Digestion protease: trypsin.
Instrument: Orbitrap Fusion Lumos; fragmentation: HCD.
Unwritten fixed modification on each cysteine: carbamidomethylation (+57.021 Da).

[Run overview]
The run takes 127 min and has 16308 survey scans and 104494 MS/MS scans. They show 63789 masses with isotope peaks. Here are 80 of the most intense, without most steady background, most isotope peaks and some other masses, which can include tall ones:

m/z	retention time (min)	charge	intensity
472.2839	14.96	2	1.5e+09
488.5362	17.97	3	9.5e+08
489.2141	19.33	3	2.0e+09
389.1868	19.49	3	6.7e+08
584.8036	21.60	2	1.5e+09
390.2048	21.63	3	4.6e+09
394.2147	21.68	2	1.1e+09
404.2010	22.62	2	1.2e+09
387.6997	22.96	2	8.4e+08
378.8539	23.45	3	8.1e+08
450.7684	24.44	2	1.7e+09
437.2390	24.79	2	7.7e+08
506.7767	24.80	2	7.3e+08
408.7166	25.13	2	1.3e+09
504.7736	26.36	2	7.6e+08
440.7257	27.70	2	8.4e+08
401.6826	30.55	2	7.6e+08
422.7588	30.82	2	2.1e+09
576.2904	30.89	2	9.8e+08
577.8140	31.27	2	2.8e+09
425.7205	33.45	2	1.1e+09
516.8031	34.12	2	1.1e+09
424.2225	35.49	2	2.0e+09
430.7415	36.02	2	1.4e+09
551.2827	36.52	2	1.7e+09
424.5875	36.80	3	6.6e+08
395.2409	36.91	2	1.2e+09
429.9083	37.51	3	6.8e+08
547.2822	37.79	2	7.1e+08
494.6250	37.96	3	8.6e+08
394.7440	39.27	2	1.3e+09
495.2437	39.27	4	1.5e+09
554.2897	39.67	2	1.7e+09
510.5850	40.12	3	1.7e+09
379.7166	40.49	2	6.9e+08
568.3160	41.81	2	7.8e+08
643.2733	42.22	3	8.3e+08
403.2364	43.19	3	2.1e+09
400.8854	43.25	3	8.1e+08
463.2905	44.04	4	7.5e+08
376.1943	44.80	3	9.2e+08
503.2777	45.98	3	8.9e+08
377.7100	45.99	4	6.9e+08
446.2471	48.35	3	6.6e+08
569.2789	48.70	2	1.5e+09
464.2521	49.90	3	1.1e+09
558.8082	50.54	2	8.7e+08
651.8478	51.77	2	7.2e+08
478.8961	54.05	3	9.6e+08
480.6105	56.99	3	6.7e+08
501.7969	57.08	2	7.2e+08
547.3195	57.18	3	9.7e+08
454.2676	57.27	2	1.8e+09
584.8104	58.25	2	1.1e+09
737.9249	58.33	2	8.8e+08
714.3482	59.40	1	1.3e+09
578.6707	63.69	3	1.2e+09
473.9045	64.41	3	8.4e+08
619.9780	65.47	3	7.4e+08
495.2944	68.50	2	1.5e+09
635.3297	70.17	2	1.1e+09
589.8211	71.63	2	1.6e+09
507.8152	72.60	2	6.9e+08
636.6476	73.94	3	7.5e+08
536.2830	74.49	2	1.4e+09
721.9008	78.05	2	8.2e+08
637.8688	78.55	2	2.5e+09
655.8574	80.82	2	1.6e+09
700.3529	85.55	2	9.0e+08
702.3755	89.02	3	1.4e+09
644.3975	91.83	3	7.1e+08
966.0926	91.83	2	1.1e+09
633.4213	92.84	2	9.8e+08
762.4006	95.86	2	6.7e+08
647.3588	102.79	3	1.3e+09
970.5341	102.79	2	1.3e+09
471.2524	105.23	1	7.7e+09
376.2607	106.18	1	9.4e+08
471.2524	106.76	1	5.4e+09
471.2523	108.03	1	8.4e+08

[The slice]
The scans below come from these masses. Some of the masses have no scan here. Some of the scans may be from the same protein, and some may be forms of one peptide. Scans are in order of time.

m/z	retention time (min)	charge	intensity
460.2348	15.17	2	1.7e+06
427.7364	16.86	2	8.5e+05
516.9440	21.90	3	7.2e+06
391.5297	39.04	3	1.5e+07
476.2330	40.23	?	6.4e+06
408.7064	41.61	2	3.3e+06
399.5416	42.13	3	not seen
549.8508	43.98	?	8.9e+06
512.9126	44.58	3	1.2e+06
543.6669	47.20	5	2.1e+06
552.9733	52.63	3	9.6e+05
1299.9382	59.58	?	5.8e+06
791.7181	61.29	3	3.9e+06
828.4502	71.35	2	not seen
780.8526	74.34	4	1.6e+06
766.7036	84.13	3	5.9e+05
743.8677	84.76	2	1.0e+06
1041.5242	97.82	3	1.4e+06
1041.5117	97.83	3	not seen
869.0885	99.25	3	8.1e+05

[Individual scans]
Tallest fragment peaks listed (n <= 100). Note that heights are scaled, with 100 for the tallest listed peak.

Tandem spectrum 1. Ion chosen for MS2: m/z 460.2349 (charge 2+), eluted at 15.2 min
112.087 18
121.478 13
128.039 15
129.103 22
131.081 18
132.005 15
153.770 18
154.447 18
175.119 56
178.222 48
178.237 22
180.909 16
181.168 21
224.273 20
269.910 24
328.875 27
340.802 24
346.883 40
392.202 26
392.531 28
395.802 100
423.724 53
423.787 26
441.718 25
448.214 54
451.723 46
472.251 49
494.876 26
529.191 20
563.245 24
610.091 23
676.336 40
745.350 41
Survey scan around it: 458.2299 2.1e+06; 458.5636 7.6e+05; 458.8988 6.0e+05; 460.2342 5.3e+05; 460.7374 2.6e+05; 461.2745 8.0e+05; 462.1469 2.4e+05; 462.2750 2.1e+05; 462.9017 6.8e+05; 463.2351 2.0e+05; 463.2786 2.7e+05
Assigned peaks: 175.119 y1 | 448.214 y4 | 563.245 y5 | 676.336 y6 | 472.251 b4 | 745.350 b7 | 451.723 p-NH3^2+ | 112.087 immonium R-NH3
Likeliest peptide: SRLDGSER [likely]

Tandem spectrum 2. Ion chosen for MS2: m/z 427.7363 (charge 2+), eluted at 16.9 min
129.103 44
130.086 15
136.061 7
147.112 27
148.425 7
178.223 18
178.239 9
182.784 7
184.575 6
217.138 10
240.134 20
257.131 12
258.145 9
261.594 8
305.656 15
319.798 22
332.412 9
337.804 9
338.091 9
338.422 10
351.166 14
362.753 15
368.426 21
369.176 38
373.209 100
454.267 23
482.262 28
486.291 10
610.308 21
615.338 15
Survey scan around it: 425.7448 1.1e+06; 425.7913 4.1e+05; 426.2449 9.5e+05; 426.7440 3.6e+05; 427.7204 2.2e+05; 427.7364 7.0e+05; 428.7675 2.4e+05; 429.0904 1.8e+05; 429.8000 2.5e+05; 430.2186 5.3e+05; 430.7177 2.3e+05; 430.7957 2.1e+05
Assigned peaks: 147.112 y1 | 373.209 y3 | 486.291 y4 | 615.338 y5 | 240.134 b2 | 369.176 b3 | 482.262 b4 | 129.103 y1-H2O | 130.086 y1-NH3 | 258.145 y2-H2O | 351.166 b3-H2O | 454.267 a4
Likeliest peptide: (-17.03)-QKEIPEK [near certain]

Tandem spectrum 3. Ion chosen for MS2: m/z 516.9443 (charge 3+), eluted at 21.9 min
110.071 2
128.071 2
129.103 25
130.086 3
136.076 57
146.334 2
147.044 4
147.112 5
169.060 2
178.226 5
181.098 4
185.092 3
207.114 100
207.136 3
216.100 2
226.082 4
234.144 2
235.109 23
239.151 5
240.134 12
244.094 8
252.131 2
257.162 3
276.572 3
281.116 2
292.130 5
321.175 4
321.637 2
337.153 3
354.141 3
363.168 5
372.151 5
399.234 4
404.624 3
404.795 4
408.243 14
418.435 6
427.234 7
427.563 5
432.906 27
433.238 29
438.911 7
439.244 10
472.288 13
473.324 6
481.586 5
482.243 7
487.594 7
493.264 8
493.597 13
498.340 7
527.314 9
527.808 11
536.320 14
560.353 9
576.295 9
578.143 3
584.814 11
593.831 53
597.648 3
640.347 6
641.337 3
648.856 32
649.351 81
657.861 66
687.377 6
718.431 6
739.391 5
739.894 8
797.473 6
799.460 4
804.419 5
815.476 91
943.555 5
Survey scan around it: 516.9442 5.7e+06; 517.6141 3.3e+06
Assigned peaks: 147.112 y1 | 473.324 y4 | 560.353 y5 | 718.431 y7 | 815.476 y8 | 408.243 y8^2+ | 943.555 y9 | 472.288 y9^2+ | 536.320 y10^2+ | 593.831 y11^2+ | 657.861 y12^2+ | 438.911 y12^3+ | 739.391 y13^2+ | 493.264 y13^3+ | 235.109 b2 | 363.168 b3 | 129.103 y1-H2O | 130.086 y1-NH3 | 797.473 y8-H2O | 399.234 y8-H2O^2+ | 527.314 y10-H2O^2+ | 527.808 y10-NH3^2+ | 648.856 y12-H2O^2+ | 649.351 y12-NH3^2+ | 207.114 a2 | 216.100 internal-QD-CO | 244.094 internal-QD | 257.162 internal-QK | 292.130 internal-YQ | 372.151 internal-QDQ | 136.076 immonium Y | 439.244 y12^3+ isotope | 493.597 y13^3+ isotope | 739.894 y13^2+ isotope
Likeliest peptide: AYQDQKPGTSGLRK [near certain]

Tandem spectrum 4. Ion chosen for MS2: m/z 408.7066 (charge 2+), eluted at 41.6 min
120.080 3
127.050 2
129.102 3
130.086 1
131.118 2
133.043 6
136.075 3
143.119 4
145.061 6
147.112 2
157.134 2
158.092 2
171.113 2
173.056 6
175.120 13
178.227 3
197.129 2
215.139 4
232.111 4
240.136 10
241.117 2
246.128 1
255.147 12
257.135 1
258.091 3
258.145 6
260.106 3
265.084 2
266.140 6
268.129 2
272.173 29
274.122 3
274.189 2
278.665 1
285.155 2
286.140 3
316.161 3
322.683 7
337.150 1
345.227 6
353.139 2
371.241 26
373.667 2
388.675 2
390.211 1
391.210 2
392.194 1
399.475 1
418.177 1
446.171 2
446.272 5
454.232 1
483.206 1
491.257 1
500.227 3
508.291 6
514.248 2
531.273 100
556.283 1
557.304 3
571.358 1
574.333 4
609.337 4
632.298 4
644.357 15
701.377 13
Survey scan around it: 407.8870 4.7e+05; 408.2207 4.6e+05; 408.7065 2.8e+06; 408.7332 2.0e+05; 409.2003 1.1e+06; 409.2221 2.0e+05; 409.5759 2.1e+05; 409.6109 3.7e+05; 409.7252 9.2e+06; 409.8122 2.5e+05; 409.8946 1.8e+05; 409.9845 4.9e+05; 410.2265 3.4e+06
Assigned peaks: 175.120 y1 | 272.173 y2 | 371.241 y3 | 531.273 y4 | 266.140 y4^2+ | 644.357 y5 | 322.683 y5^2+ | 701.377 y6 | 173.056 b2 | 286.140 b3 | 446.171 b4 | 158.092 y1-NH3 | 255.147 y2-NH3 | 514.248 y4-NH3 | 268.129 b3-H2O | 145.061 a2 | 258.145 a3 | 418.177 a4 | 143.119 internal-GL-CO | 171.113 internal-GL | 197.129 internal-VP | 232.111 internal-CV-CO | 246.128 internal-LC-CO | 260.106 internal-CV | 274.122 internal-LC | 133.043 immonium C(cam)
Likeliest peptide: N(+0.98)GLCVPR [near certain]

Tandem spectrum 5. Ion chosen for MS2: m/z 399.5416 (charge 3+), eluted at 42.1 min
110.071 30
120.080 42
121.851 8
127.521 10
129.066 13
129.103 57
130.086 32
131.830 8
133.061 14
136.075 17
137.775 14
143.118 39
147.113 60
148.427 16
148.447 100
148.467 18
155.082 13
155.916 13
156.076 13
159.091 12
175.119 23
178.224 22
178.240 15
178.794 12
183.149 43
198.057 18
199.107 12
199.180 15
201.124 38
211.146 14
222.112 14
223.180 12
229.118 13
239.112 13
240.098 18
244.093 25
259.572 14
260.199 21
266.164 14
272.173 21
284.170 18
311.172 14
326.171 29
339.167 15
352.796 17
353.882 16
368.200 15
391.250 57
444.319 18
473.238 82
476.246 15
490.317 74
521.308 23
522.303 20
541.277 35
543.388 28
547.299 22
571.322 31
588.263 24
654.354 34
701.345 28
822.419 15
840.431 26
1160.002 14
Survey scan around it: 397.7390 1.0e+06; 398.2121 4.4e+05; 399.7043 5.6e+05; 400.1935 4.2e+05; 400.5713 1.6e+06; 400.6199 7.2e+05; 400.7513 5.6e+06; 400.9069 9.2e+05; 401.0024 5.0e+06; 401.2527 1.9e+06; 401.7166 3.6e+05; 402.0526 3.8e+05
Assigned peaks: 147.113 y1 | 284.170 y2 | 541.277 y4 | 654.354 y5 | 840.431 y6 | 229.118 b2 | 129.103 y1-H2O | 130.086 y1-NH3 | 822.419 y6-H2O | 339.167 b3-H2O | 201.124 a2 | 110.071 immonium H | 159.091 immonium W
Likeliest peptide: LDQWLEQHK [very likely]
From: NmrA-like family domain-containing protein 1 (Nmral1, Q8K2T1)

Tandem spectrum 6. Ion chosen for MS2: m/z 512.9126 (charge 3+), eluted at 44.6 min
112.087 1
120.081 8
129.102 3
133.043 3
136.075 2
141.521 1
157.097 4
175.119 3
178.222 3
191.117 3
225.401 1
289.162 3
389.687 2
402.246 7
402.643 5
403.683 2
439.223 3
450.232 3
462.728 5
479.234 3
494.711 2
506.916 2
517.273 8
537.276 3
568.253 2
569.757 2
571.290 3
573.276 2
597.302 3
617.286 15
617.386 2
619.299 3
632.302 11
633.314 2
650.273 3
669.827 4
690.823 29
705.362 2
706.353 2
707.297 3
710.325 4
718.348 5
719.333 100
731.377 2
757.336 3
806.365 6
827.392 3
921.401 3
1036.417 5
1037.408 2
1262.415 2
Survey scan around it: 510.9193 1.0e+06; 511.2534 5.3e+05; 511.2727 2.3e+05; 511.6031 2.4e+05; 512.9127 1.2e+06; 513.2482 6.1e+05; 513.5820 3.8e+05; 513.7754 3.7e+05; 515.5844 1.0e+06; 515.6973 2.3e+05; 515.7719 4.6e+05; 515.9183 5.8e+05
Assigned peaks: 175.119 y1 | 289.162 y2 | 402.246 y3 | 517.273 y4 | 632.302 y5 | 731.377 y6 | 537.276 y9^2+ | 617.286 y10^2+ | 690.823 y11^2+ | 719.333 y12^2+ | 157.097 b2 | 806.365 b7 | 403.683 b7^2+ | 568.253 b10^2+ | 710.325 y12-H2O^2+ | 129.102 a2 | 506.916 p-H2O^3+ | 112.087 immonium R-NH3 | 120.081 immonium F | 133.043 immonium C(cam)
Likeliest peptide: VGFCRGEVDDLNR [near certain]

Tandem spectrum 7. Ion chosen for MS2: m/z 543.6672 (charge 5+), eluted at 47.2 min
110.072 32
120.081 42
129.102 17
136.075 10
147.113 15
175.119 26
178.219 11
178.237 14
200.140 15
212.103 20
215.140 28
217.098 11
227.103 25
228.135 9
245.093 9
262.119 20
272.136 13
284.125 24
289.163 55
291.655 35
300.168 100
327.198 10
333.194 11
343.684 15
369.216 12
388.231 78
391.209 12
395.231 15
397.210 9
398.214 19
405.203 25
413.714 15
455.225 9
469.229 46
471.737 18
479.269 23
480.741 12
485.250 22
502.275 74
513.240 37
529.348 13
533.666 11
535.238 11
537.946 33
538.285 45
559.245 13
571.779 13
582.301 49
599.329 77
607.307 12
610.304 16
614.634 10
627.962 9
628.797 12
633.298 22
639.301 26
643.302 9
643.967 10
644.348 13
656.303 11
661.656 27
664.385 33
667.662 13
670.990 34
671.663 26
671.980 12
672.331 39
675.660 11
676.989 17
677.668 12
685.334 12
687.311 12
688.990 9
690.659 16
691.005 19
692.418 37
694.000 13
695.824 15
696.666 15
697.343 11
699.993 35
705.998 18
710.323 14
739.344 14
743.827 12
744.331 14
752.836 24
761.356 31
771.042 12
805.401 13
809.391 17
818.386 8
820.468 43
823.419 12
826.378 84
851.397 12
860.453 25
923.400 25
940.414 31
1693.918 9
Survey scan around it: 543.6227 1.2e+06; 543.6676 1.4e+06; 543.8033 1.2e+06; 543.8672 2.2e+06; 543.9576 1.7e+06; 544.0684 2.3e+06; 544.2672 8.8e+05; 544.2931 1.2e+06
Assigned peaks: 175.119 y1 | 289.163 y2 | 388.231 y3 | 502.275 y4 | 599.329 y5 | 300.168 y5^2+ | 343.684 y6^2+ | 823.419 b7 | 480.741 b8^2+ | 752.836 b13^2+ | 639.301 b17^3+ | 676.989 b18^3+ | 705.998 b19^3+ | 809.391 b22^3+ | 272.136 y2-NH3 | 485.250 y4-NH3 | 582.301 y5-NH3 | 291.655 y5-NH3^2+ | 805.401 b7-H2O | 471.737 b8-H2O^2+ | 571.779 b10-H2O^2+ | 628.797 b11-H2O^2+ | 743.827 b13-H2O^2+ | 215.140 a2 | 284.125 internal-PEG | 397.210 internal-PEGL | 110.072 immonium H | 744.331 b13-H2O^2+ isotope
Likeliest peptide: ELGHCIIHAENDDKPEGLSPNVNR [very likely]

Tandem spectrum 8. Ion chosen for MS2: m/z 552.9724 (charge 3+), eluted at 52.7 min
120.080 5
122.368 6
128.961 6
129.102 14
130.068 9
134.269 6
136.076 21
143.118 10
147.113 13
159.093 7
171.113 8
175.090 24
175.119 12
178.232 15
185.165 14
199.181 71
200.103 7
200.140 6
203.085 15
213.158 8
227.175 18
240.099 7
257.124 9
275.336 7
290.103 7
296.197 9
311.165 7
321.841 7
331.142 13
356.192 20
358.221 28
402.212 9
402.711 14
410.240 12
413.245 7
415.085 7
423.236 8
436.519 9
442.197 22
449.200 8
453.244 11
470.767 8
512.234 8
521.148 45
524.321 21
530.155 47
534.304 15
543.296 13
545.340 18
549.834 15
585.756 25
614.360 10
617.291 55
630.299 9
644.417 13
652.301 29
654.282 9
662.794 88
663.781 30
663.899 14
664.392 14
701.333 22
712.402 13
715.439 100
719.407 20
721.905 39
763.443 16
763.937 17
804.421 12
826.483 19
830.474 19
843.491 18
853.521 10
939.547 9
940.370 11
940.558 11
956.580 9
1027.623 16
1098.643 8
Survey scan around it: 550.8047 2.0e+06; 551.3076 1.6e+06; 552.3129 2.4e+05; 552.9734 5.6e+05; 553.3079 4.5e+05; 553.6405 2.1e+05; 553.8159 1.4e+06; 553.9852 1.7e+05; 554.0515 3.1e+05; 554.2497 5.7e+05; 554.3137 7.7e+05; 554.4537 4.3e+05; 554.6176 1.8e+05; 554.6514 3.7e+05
Assigned peaks: 147.113 y1 | 715.439 y6 | 358.221 y6^2+ | 843.491 y7 | 956.580 y8 | 1027.623 y9 | 1098.643 y10 | 549.834 y10^2+ | 614.360 y11^2+ | 763.443 y14^2+ | 203.085 b2 | 331.142 b3 | 630.299 b6 | 701.333 b7 | 129.102 y1-H2O | 826.483 y7-NH3 | 413.245 y7-H2O^2+ | 939.547 y8-NH3 | 719.407 y13-NH3^2+ | 175.090 a2 | 410.240 internal-ALQP
Likeliest peptide: MAQVEAALQPETLKK [near certain]

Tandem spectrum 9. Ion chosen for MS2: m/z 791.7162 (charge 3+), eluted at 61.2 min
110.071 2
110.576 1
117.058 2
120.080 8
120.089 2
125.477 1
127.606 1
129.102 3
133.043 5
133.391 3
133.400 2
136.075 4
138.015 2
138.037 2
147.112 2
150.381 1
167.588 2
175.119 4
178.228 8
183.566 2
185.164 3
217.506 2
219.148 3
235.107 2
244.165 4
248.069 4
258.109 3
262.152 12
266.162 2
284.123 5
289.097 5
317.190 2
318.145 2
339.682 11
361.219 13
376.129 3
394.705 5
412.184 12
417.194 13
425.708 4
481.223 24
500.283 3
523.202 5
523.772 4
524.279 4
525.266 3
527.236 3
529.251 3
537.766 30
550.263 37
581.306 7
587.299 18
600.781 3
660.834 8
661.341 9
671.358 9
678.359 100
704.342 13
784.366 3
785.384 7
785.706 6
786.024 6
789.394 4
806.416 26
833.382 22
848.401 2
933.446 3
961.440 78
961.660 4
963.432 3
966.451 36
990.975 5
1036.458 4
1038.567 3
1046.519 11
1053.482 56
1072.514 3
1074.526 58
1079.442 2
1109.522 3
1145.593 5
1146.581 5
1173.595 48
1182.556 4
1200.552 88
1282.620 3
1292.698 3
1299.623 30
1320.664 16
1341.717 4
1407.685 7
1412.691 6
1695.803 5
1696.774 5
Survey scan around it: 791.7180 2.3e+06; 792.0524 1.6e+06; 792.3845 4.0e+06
Assigned peaks: 175.119 y1 | 262.152 y2 | 361.219 y3 | 524.279 y4 | 581.306 y5 | 678.359 y6 | 339.682 y6^2+ | 806.416 y7 | 966.451 y8 | 1053.482 y9 | 1200.552 y10 | 600.781 y10^2+ | 1299.623 y11 | 1412.691 y12 | 550.263 b4 | 704.342 b6 | 833.382 b7 | 417.194 b7^2+ | 961.440 b8 | 481.223 b8^2+ | 1074.526 b9 | 537.766 b9^2+ | 1173.595 b10 | 587.299 b10^2+ | 1320.664 b11 | 660.834 b11^2+ | 1407.685 b12 | 784.366 b13^2+ | 1695.803 b14 | 848.401 b14^2+ | 789.394 y7-NH3 | 394.705 y7-H2O^2+ | 1036.458 y9-NH3 | 529.251 b9-NH3^2+ | 933.446 a8 | 1145.593 a10 | 785.706 p-H2O^3+ | 235.107 internal-FS | 248.069 internal-SC | 258.109 internal-EQ | 284.123 internal-EPG | 289.097 internal-CQ | 318.145 internal-PGY | 376.129 internal-SCQ | 412.184 internal-PGEQ | 523.202 internal-FSCQ | 525.266 internal-PGEQI | 120.080 immonium F | 133.043 immonium C(cam) | 136.075 immonium Y | 661.341 b11^2+ isotope
Likeliest peptide: RTYEPGEQIVFSCQPGYVSR [near certain]

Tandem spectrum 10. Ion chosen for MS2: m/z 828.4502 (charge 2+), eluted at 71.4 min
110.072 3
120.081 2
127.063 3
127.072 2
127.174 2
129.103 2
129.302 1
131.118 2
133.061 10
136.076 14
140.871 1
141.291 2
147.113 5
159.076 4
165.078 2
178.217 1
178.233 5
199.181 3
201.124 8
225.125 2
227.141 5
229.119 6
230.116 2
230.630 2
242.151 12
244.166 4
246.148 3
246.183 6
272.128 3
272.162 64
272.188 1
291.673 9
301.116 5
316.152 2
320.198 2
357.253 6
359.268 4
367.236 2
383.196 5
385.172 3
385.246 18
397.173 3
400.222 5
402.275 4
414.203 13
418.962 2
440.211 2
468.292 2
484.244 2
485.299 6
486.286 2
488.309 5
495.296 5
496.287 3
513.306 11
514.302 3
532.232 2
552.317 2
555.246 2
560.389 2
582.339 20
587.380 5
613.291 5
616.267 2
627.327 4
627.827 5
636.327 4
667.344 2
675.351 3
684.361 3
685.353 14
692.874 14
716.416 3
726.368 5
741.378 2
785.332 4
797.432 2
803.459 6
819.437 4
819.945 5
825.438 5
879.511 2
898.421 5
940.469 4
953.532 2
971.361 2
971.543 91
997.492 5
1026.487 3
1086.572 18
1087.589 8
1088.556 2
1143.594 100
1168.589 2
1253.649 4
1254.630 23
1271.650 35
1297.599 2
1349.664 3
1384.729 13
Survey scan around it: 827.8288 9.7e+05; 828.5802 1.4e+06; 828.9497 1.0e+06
Assigned peaks: 147.113 y1 | 246.183 y2 | 359.268 y3 | 488.309 y4 | 587.380 y5 | 716.416 y6 | 803.459 y7 | 971.543 y9 | 1086.572 y10 | 1143.594 y11 | 1271.650 y12 | 636.327 y12^2+ | 1384.729 y13 | 692.874 y13^2+ | 159.076 b2 | 272.162 b3 | 385.246 b4 | 513.306 b5 | 685.353 b7 | 940.469 b10 | 1168.589 b12 | 129.103 y1-H2O | 953.532 y9-H2O | 1253.649 y12-H2O | 1254.630 y12-NH3 | 627.327 y12-H2O^2+ | 684.361 y13-NH3^2+ | 367.236 b4-H2O | 495.296 b5-H2O | 552.317 b6-H2O | 667.344 b7-H2O | 244.166 a3 | 357.253 a4 | 819.437 p-H2O^2+ | 819.945 p-NH3^2+ | 201.124 internal-EV-CO | 229.119 internal-EV | 242.151 internal-LQ | 301.116 internal-QGD | 316.152 internal-SEV | 385.172 internal-PASE | 414.203 internal-LQGD | 484.244 internal-PASEV | 627.827 y12-H2O^2+ isotope
Likeliest peptide: TGILQGDPASEVEIVK [near certain]

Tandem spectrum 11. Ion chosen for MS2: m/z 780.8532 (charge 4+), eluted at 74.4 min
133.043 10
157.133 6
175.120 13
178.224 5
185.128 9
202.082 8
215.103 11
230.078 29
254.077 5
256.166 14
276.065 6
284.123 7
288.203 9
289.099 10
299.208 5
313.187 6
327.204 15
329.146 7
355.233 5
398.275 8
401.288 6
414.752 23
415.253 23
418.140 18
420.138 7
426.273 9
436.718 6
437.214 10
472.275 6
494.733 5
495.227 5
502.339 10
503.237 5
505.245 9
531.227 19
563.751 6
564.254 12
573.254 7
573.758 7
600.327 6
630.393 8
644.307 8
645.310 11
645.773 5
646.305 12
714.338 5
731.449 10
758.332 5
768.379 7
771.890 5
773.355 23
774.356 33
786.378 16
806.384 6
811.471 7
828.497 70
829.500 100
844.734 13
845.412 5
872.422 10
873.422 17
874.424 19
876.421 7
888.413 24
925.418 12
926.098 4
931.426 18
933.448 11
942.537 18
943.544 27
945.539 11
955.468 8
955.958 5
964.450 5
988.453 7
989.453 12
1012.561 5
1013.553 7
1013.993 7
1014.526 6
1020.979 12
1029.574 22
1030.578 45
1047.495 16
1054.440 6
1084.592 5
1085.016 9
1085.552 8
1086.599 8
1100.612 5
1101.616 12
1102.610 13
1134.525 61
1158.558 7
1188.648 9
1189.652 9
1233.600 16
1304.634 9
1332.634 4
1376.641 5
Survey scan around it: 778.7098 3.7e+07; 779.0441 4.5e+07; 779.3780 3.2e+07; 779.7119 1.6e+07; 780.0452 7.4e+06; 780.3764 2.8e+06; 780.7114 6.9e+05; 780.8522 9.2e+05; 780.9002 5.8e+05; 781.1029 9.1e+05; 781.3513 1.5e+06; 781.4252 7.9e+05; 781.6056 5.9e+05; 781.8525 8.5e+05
Assigned peaks: 505.245 y4 | 955.468 y16^2+ | 1020.979 y17^2+ | 1085.016 y18^2+ | 1158.558 y19^2+ | 806.384 y20^3+ | 844.734 y21^3+ | 888.413 y22^3+ | 931.426 y23^3+ | 964.450 y24^3+ | 230.078 b2 | 329.146 b3 | 600.327 y5-H2O | 202.082 a2 | 133.043 immonium C(cam)
Likeliest peptide: DNVEMDTFQMECLKDGTWSSKIPTCK [very likely]
Probable co-eluting peptide: LAAAVSNFGYDLYR (2+, m/z 780.40): 175.120 y1 | 185.128 b2 | 256.166 b3 | 327.204 b4 | 426.273 b5 | 786.378 y6 | 933.448 y7 | 1047.495 y8 | 1134.525 y9 | 1233.600 y10 | 1304.634 y11

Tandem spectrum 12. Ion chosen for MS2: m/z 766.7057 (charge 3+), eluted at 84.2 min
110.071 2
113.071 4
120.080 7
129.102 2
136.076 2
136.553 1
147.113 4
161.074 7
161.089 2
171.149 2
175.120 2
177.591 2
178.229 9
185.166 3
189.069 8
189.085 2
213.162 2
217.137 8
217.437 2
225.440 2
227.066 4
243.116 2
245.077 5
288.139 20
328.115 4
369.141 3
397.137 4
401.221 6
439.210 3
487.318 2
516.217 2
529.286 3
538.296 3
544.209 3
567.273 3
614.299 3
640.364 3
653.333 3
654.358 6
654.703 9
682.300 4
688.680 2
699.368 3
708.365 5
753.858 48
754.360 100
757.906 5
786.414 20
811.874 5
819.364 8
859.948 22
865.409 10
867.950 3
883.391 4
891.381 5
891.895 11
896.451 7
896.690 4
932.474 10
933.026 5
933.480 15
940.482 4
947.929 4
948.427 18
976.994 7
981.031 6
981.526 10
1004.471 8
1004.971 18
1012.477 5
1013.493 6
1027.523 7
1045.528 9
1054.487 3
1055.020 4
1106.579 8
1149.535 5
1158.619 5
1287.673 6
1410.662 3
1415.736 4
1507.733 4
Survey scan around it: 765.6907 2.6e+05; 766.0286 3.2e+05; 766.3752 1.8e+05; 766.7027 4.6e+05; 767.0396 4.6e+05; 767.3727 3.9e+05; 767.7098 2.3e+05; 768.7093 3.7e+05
Assigned peaks: 147.113 y1 | 567.273 y4 | 682.300 y5 | 819.364 y6 | 1045.528 y8 | 1158.619 y9 | 1287.673 y10 | 1415.736 y11 | 708.365 y11^2+ | 757.906 y12^2+ | 786.414 y13^2+ | 859.948 y14^2+ | 933.480 y15^2+ | 976.994 y16^2+ | 1027.523 y17^2+ | 245.077 b2 | 883.391 b8 | 129.102 y1-H2O | 699.368 y11-H2O^2+ | 227.066 b2-H2O | 328.115 b3-H2O | 110.071 immonium H | 120.080 immonium F | 136.076 immonium Y
Likeliest peptide: EDTSFFGVQEIIIHDQYEK [near certain]
Probable co-eluting peptide: GMVLLCDPPYHFPDDLSYR (3+, m/z 765.69): 175.120 y1 | 189.069 b2 | 288.139 b3 | 401.221 b4 | 653.333 y5 | 865.409 y7 | 1012.477 y8 | 1149.535 y9

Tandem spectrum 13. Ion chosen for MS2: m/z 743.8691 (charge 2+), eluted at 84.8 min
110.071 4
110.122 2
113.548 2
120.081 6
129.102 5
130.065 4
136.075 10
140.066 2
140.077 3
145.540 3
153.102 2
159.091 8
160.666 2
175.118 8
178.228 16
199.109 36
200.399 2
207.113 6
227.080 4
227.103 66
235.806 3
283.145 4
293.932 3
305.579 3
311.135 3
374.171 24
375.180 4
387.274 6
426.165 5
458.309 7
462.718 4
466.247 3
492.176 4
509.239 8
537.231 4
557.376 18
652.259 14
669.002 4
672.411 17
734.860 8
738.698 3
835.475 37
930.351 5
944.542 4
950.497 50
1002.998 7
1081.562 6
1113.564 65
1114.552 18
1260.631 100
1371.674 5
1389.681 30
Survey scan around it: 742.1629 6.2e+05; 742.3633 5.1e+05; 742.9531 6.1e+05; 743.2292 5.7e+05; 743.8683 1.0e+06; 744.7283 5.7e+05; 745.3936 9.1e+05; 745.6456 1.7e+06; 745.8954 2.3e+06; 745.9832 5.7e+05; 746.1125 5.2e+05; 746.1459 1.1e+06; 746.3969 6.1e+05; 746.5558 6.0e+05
Assigned peaks: 175.118 y1 | 387.274 y3 | 458.309 y4 | 557.376 y5 | 672.411 y6 | 835.475 y7 | 950.497 y8 | 1113.564 y9 | 1260.631 y10 | 1389.681 y11 | 227.103 b2 | 374.171 b3 | 537.231 b4 | 652.259 b5 | 930.351 b7 | 1371.674 y11-H2O | 199.109 a2 | 509.239 a4 | 734.860 p-H2O^2+ | 426.165 internal-FYD | 120.081 immonium F | 136.075 immonium Y
Likeliest peptide: PEFYDYDVALVR [near certain]

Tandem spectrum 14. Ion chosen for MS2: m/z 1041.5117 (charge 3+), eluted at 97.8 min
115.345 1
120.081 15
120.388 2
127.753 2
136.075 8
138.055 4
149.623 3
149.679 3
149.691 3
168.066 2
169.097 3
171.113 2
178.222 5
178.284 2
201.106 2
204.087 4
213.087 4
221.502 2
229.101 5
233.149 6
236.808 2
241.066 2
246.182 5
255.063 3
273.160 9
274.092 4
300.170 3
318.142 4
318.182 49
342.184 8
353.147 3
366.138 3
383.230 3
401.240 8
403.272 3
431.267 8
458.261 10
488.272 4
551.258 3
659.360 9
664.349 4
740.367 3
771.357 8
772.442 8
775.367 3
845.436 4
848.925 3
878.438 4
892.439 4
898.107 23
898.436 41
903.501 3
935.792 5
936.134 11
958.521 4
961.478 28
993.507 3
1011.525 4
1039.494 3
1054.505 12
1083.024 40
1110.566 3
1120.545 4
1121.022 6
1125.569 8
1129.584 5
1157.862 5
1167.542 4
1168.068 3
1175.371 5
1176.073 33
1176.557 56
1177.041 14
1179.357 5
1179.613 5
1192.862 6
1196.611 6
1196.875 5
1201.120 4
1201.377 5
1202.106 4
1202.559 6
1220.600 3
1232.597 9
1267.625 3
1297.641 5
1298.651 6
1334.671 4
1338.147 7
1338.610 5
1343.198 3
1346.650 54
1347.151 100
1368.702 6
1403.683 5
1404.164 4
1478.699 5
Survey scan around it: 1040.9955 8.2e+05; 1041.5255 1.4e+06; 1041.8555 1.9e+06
Assigned peaks: 903.501 y7 | 1297.641 y10 | 1368.702 y11 | 961.478 y17^2+ | 1054.505 y19^2+ | 1083.024 y20^2+ | 1176.073 y21^2+ | 1232.597 y22^2+ | 1346.650 y24^2+ | 935.792 y25^3+ | 171.113 b2 | 318.182 b3 | 431.267 b4 | 659.360 b6 | 772.442 b7 | 958.521 b8 | 1298.651 b12 | 1167.542 y21-NH3^2+ | 1338.147 y24-NH3^2+ | 300.170 b3-H2O | 403.272 a4 | 342.184 internal-LPM | 120.081 immonium F | 936.134 y25^3+ isotope | 1347.151 y24^2+ isotope
Likeliest peptide: GLFLPMLWGGEPEGQAAAQEHSWQEILK [very likely]

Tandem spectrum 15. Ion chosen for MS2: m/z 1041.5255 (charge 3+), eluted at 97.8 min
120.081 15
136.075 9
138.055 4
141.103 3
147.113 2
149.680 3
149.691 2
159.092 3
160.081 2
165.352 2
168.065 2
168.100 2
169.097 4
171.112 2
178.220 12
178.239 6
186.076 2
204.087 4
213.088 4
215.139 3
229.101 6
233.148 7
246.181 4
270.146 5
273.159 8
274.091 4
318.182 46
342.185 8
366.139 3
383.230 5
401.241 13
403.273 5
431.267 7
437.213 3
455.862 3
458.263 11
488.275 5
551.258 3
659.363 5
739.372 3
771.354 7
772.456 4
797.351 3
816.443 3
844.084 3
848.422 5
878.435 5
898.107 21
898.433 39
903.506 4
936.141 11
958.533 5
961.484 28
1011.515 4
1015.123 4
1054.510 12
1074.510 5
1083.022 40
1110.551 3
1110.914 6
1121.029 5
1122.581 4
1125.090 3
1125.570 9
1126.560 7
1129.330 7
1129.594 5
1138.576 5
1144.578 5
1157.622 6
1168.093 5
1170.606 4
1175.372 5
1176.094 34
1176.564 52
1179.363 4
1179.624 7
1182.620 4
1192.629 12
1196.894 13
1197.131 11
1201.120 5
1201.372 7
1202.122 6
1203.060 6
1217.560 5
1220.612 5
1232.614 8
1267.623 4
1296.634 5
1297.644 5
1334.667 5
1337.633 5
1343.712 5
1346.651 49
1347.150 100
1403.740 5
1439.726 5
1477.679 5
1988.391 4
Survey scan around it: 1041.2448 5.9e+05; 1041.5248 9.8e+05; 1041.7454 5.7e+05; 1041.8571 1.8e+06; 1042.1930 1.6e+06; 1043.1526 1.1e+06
Same precursor as scan 14 and at about the same time. Recurring here: that scan's b8, y7, y10, y17^2+, y19^2+, y20^2+, y22^2+ and y24^2+.
Assigned peaks: 147.113 y1 | 903.506 y7 | 1297.644 y10 | 1439.726 y12 | 848.422 y15^2+ | 961.484 y17^2+ | 1054.510 y19^2+ | 1083.022 y20^2+ | 1232.614 y22^2+ | 1346.651 y24^2+ | 171.112 b2 | 318.182 b3 | 431.267 b4 | 659.363 b6 | 772.456 b7 | 958.533 b8 | 1110.551 b21^2+ | 1074.510 y20-NH3^2+ | 1337.633 y24-H2O^2+ | 403.273 a4 | 342.185 internal-LPM | 120.081 immonium F | 159.092 immonium W | 1347.150 y24^2+ isotope
Likeliest peptide: GLFLPMLWGGEPEGQAAAQEHSWQEILK [very likely]

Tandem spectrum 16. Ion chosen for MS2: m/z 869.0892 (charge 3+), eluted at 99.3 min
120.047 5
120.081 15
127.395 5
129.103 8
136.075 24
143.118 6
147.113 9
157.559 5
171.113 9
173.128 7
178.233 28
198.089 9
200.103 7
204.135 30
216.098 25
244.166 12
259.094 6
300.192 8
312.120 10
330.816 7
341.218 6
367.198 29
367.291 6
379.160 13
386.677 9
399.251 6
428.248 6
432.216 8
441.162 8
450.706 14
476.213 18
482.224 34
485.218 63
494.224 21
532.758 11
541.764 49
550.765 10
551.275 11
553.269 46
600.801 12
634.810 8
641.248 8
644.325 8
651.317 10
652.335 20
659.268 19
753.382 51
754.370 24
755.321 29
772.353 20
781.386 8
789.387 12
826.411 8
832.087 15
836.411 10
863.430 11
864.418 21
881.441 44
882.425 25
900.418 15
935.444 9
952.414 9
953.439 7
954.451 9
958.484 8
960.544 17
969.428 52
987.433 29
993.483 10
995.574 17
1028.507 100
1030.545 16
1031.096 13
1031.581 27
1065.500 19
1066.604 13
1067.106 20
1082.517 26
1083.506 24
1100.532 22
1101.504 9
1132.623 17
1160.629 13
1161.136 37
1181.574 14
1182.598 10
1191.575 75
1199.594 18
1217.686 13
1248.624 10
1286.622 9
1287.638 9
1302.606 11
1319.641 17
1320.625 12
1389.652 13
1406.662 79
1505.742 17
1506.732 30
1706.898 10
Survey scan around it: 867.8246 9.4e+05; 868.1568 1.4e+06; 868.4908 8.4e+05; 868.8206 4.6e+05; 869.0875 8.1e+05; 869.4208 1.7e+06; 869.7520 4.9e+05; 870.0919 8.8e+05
Assigned peaks: 147.113 y1 | 204.135 y2 | 367.198 y3 | 482.224 y4 | 553.269 y5 | 652.335 y6 | 753.382 y7 | 881.441 y8 | 1028.507 y9 | 1191.575 y10 | 1319.641 y11 | 1406.662 y12 | 1505.742 y13 | 200.103 b2 | 659.268 b6 | 772.353 b7 | 900.418 b8 | 987.433 b9 | 1100.532 b10 | 1199.594 b11 | 1286.622 b12 | 129.103 y1-H2O | 863.430 y8-H2O | 864.418 y8-NH3 | 432.216 y8-H2O^2+ | 1302.606 y11-NH3 | 651.317 y11-H2O^2+ | 1389.652 y12-NH3 | 312.120 b3-NH3 | 441.162 b4-NH3 | 641.248 b6-H2O | 755.321 b7-NH3 | 969.428 b9-H2O | 1082.517 b10-H2O | 1083.506 b10-NH3 | 1181.574 b11-H2O | 143.118 internal-VA-CO | 171.113 internal-VA | 198.089 internal-QS-H2O | 216.098 internal-QS | 259.094 internal-EE | 300.192 internal-SLV | 379.160 internal-SQY | 120.081 immonium F | 136.075 immonium Y
Likeliest peptide: QAEESNLQSLVSQYFQTVADYGK [near certain]

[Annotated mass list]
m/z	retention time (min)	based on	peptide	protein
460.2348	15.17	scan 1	SRLDGSER (uncertain)	-
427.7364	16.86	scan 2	(-17.03)-QKEIPEK	-
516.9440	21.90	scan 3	AYQDQKPGTSGLRK	-
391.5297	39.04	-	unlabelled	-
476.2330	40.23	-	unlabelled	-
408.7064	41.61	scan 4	N(+0.98)GLCVPR	-
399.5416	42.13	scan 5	LDQWLEQHK	Nmral1
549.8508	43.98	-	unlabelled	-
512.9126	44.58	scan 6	VGFCRGEVDDLNR	-
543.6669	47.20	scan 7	ELGHCIIHAENDDKPEGLSPNVNR	-
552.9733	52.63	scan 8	MAQVEAALQPETLKK	-
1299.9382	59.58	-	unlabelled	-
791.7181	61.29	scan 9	RTYEPGEQIVFSCQPGYVSR	-
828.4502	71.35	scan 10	TGILQGDPASEVEIVK	-
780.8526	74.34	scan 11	DNVEMDTFQMECLKDGTWSSKIPTCK	-
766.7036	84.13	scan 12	EDTSFFGVQEIIIHDQYEK	-
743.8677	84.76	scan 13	PEFYDYDVALVR	-
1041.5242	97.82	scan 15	GLFLPMLWGGEPEGQAAAQEHSWQEILK	-
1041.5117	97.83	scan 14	GLFLPMLWGGEPEGQAAAQEHSWQEILK	-
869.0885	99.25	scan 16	QAEESNLQSLVSQYFQTVADYGK	-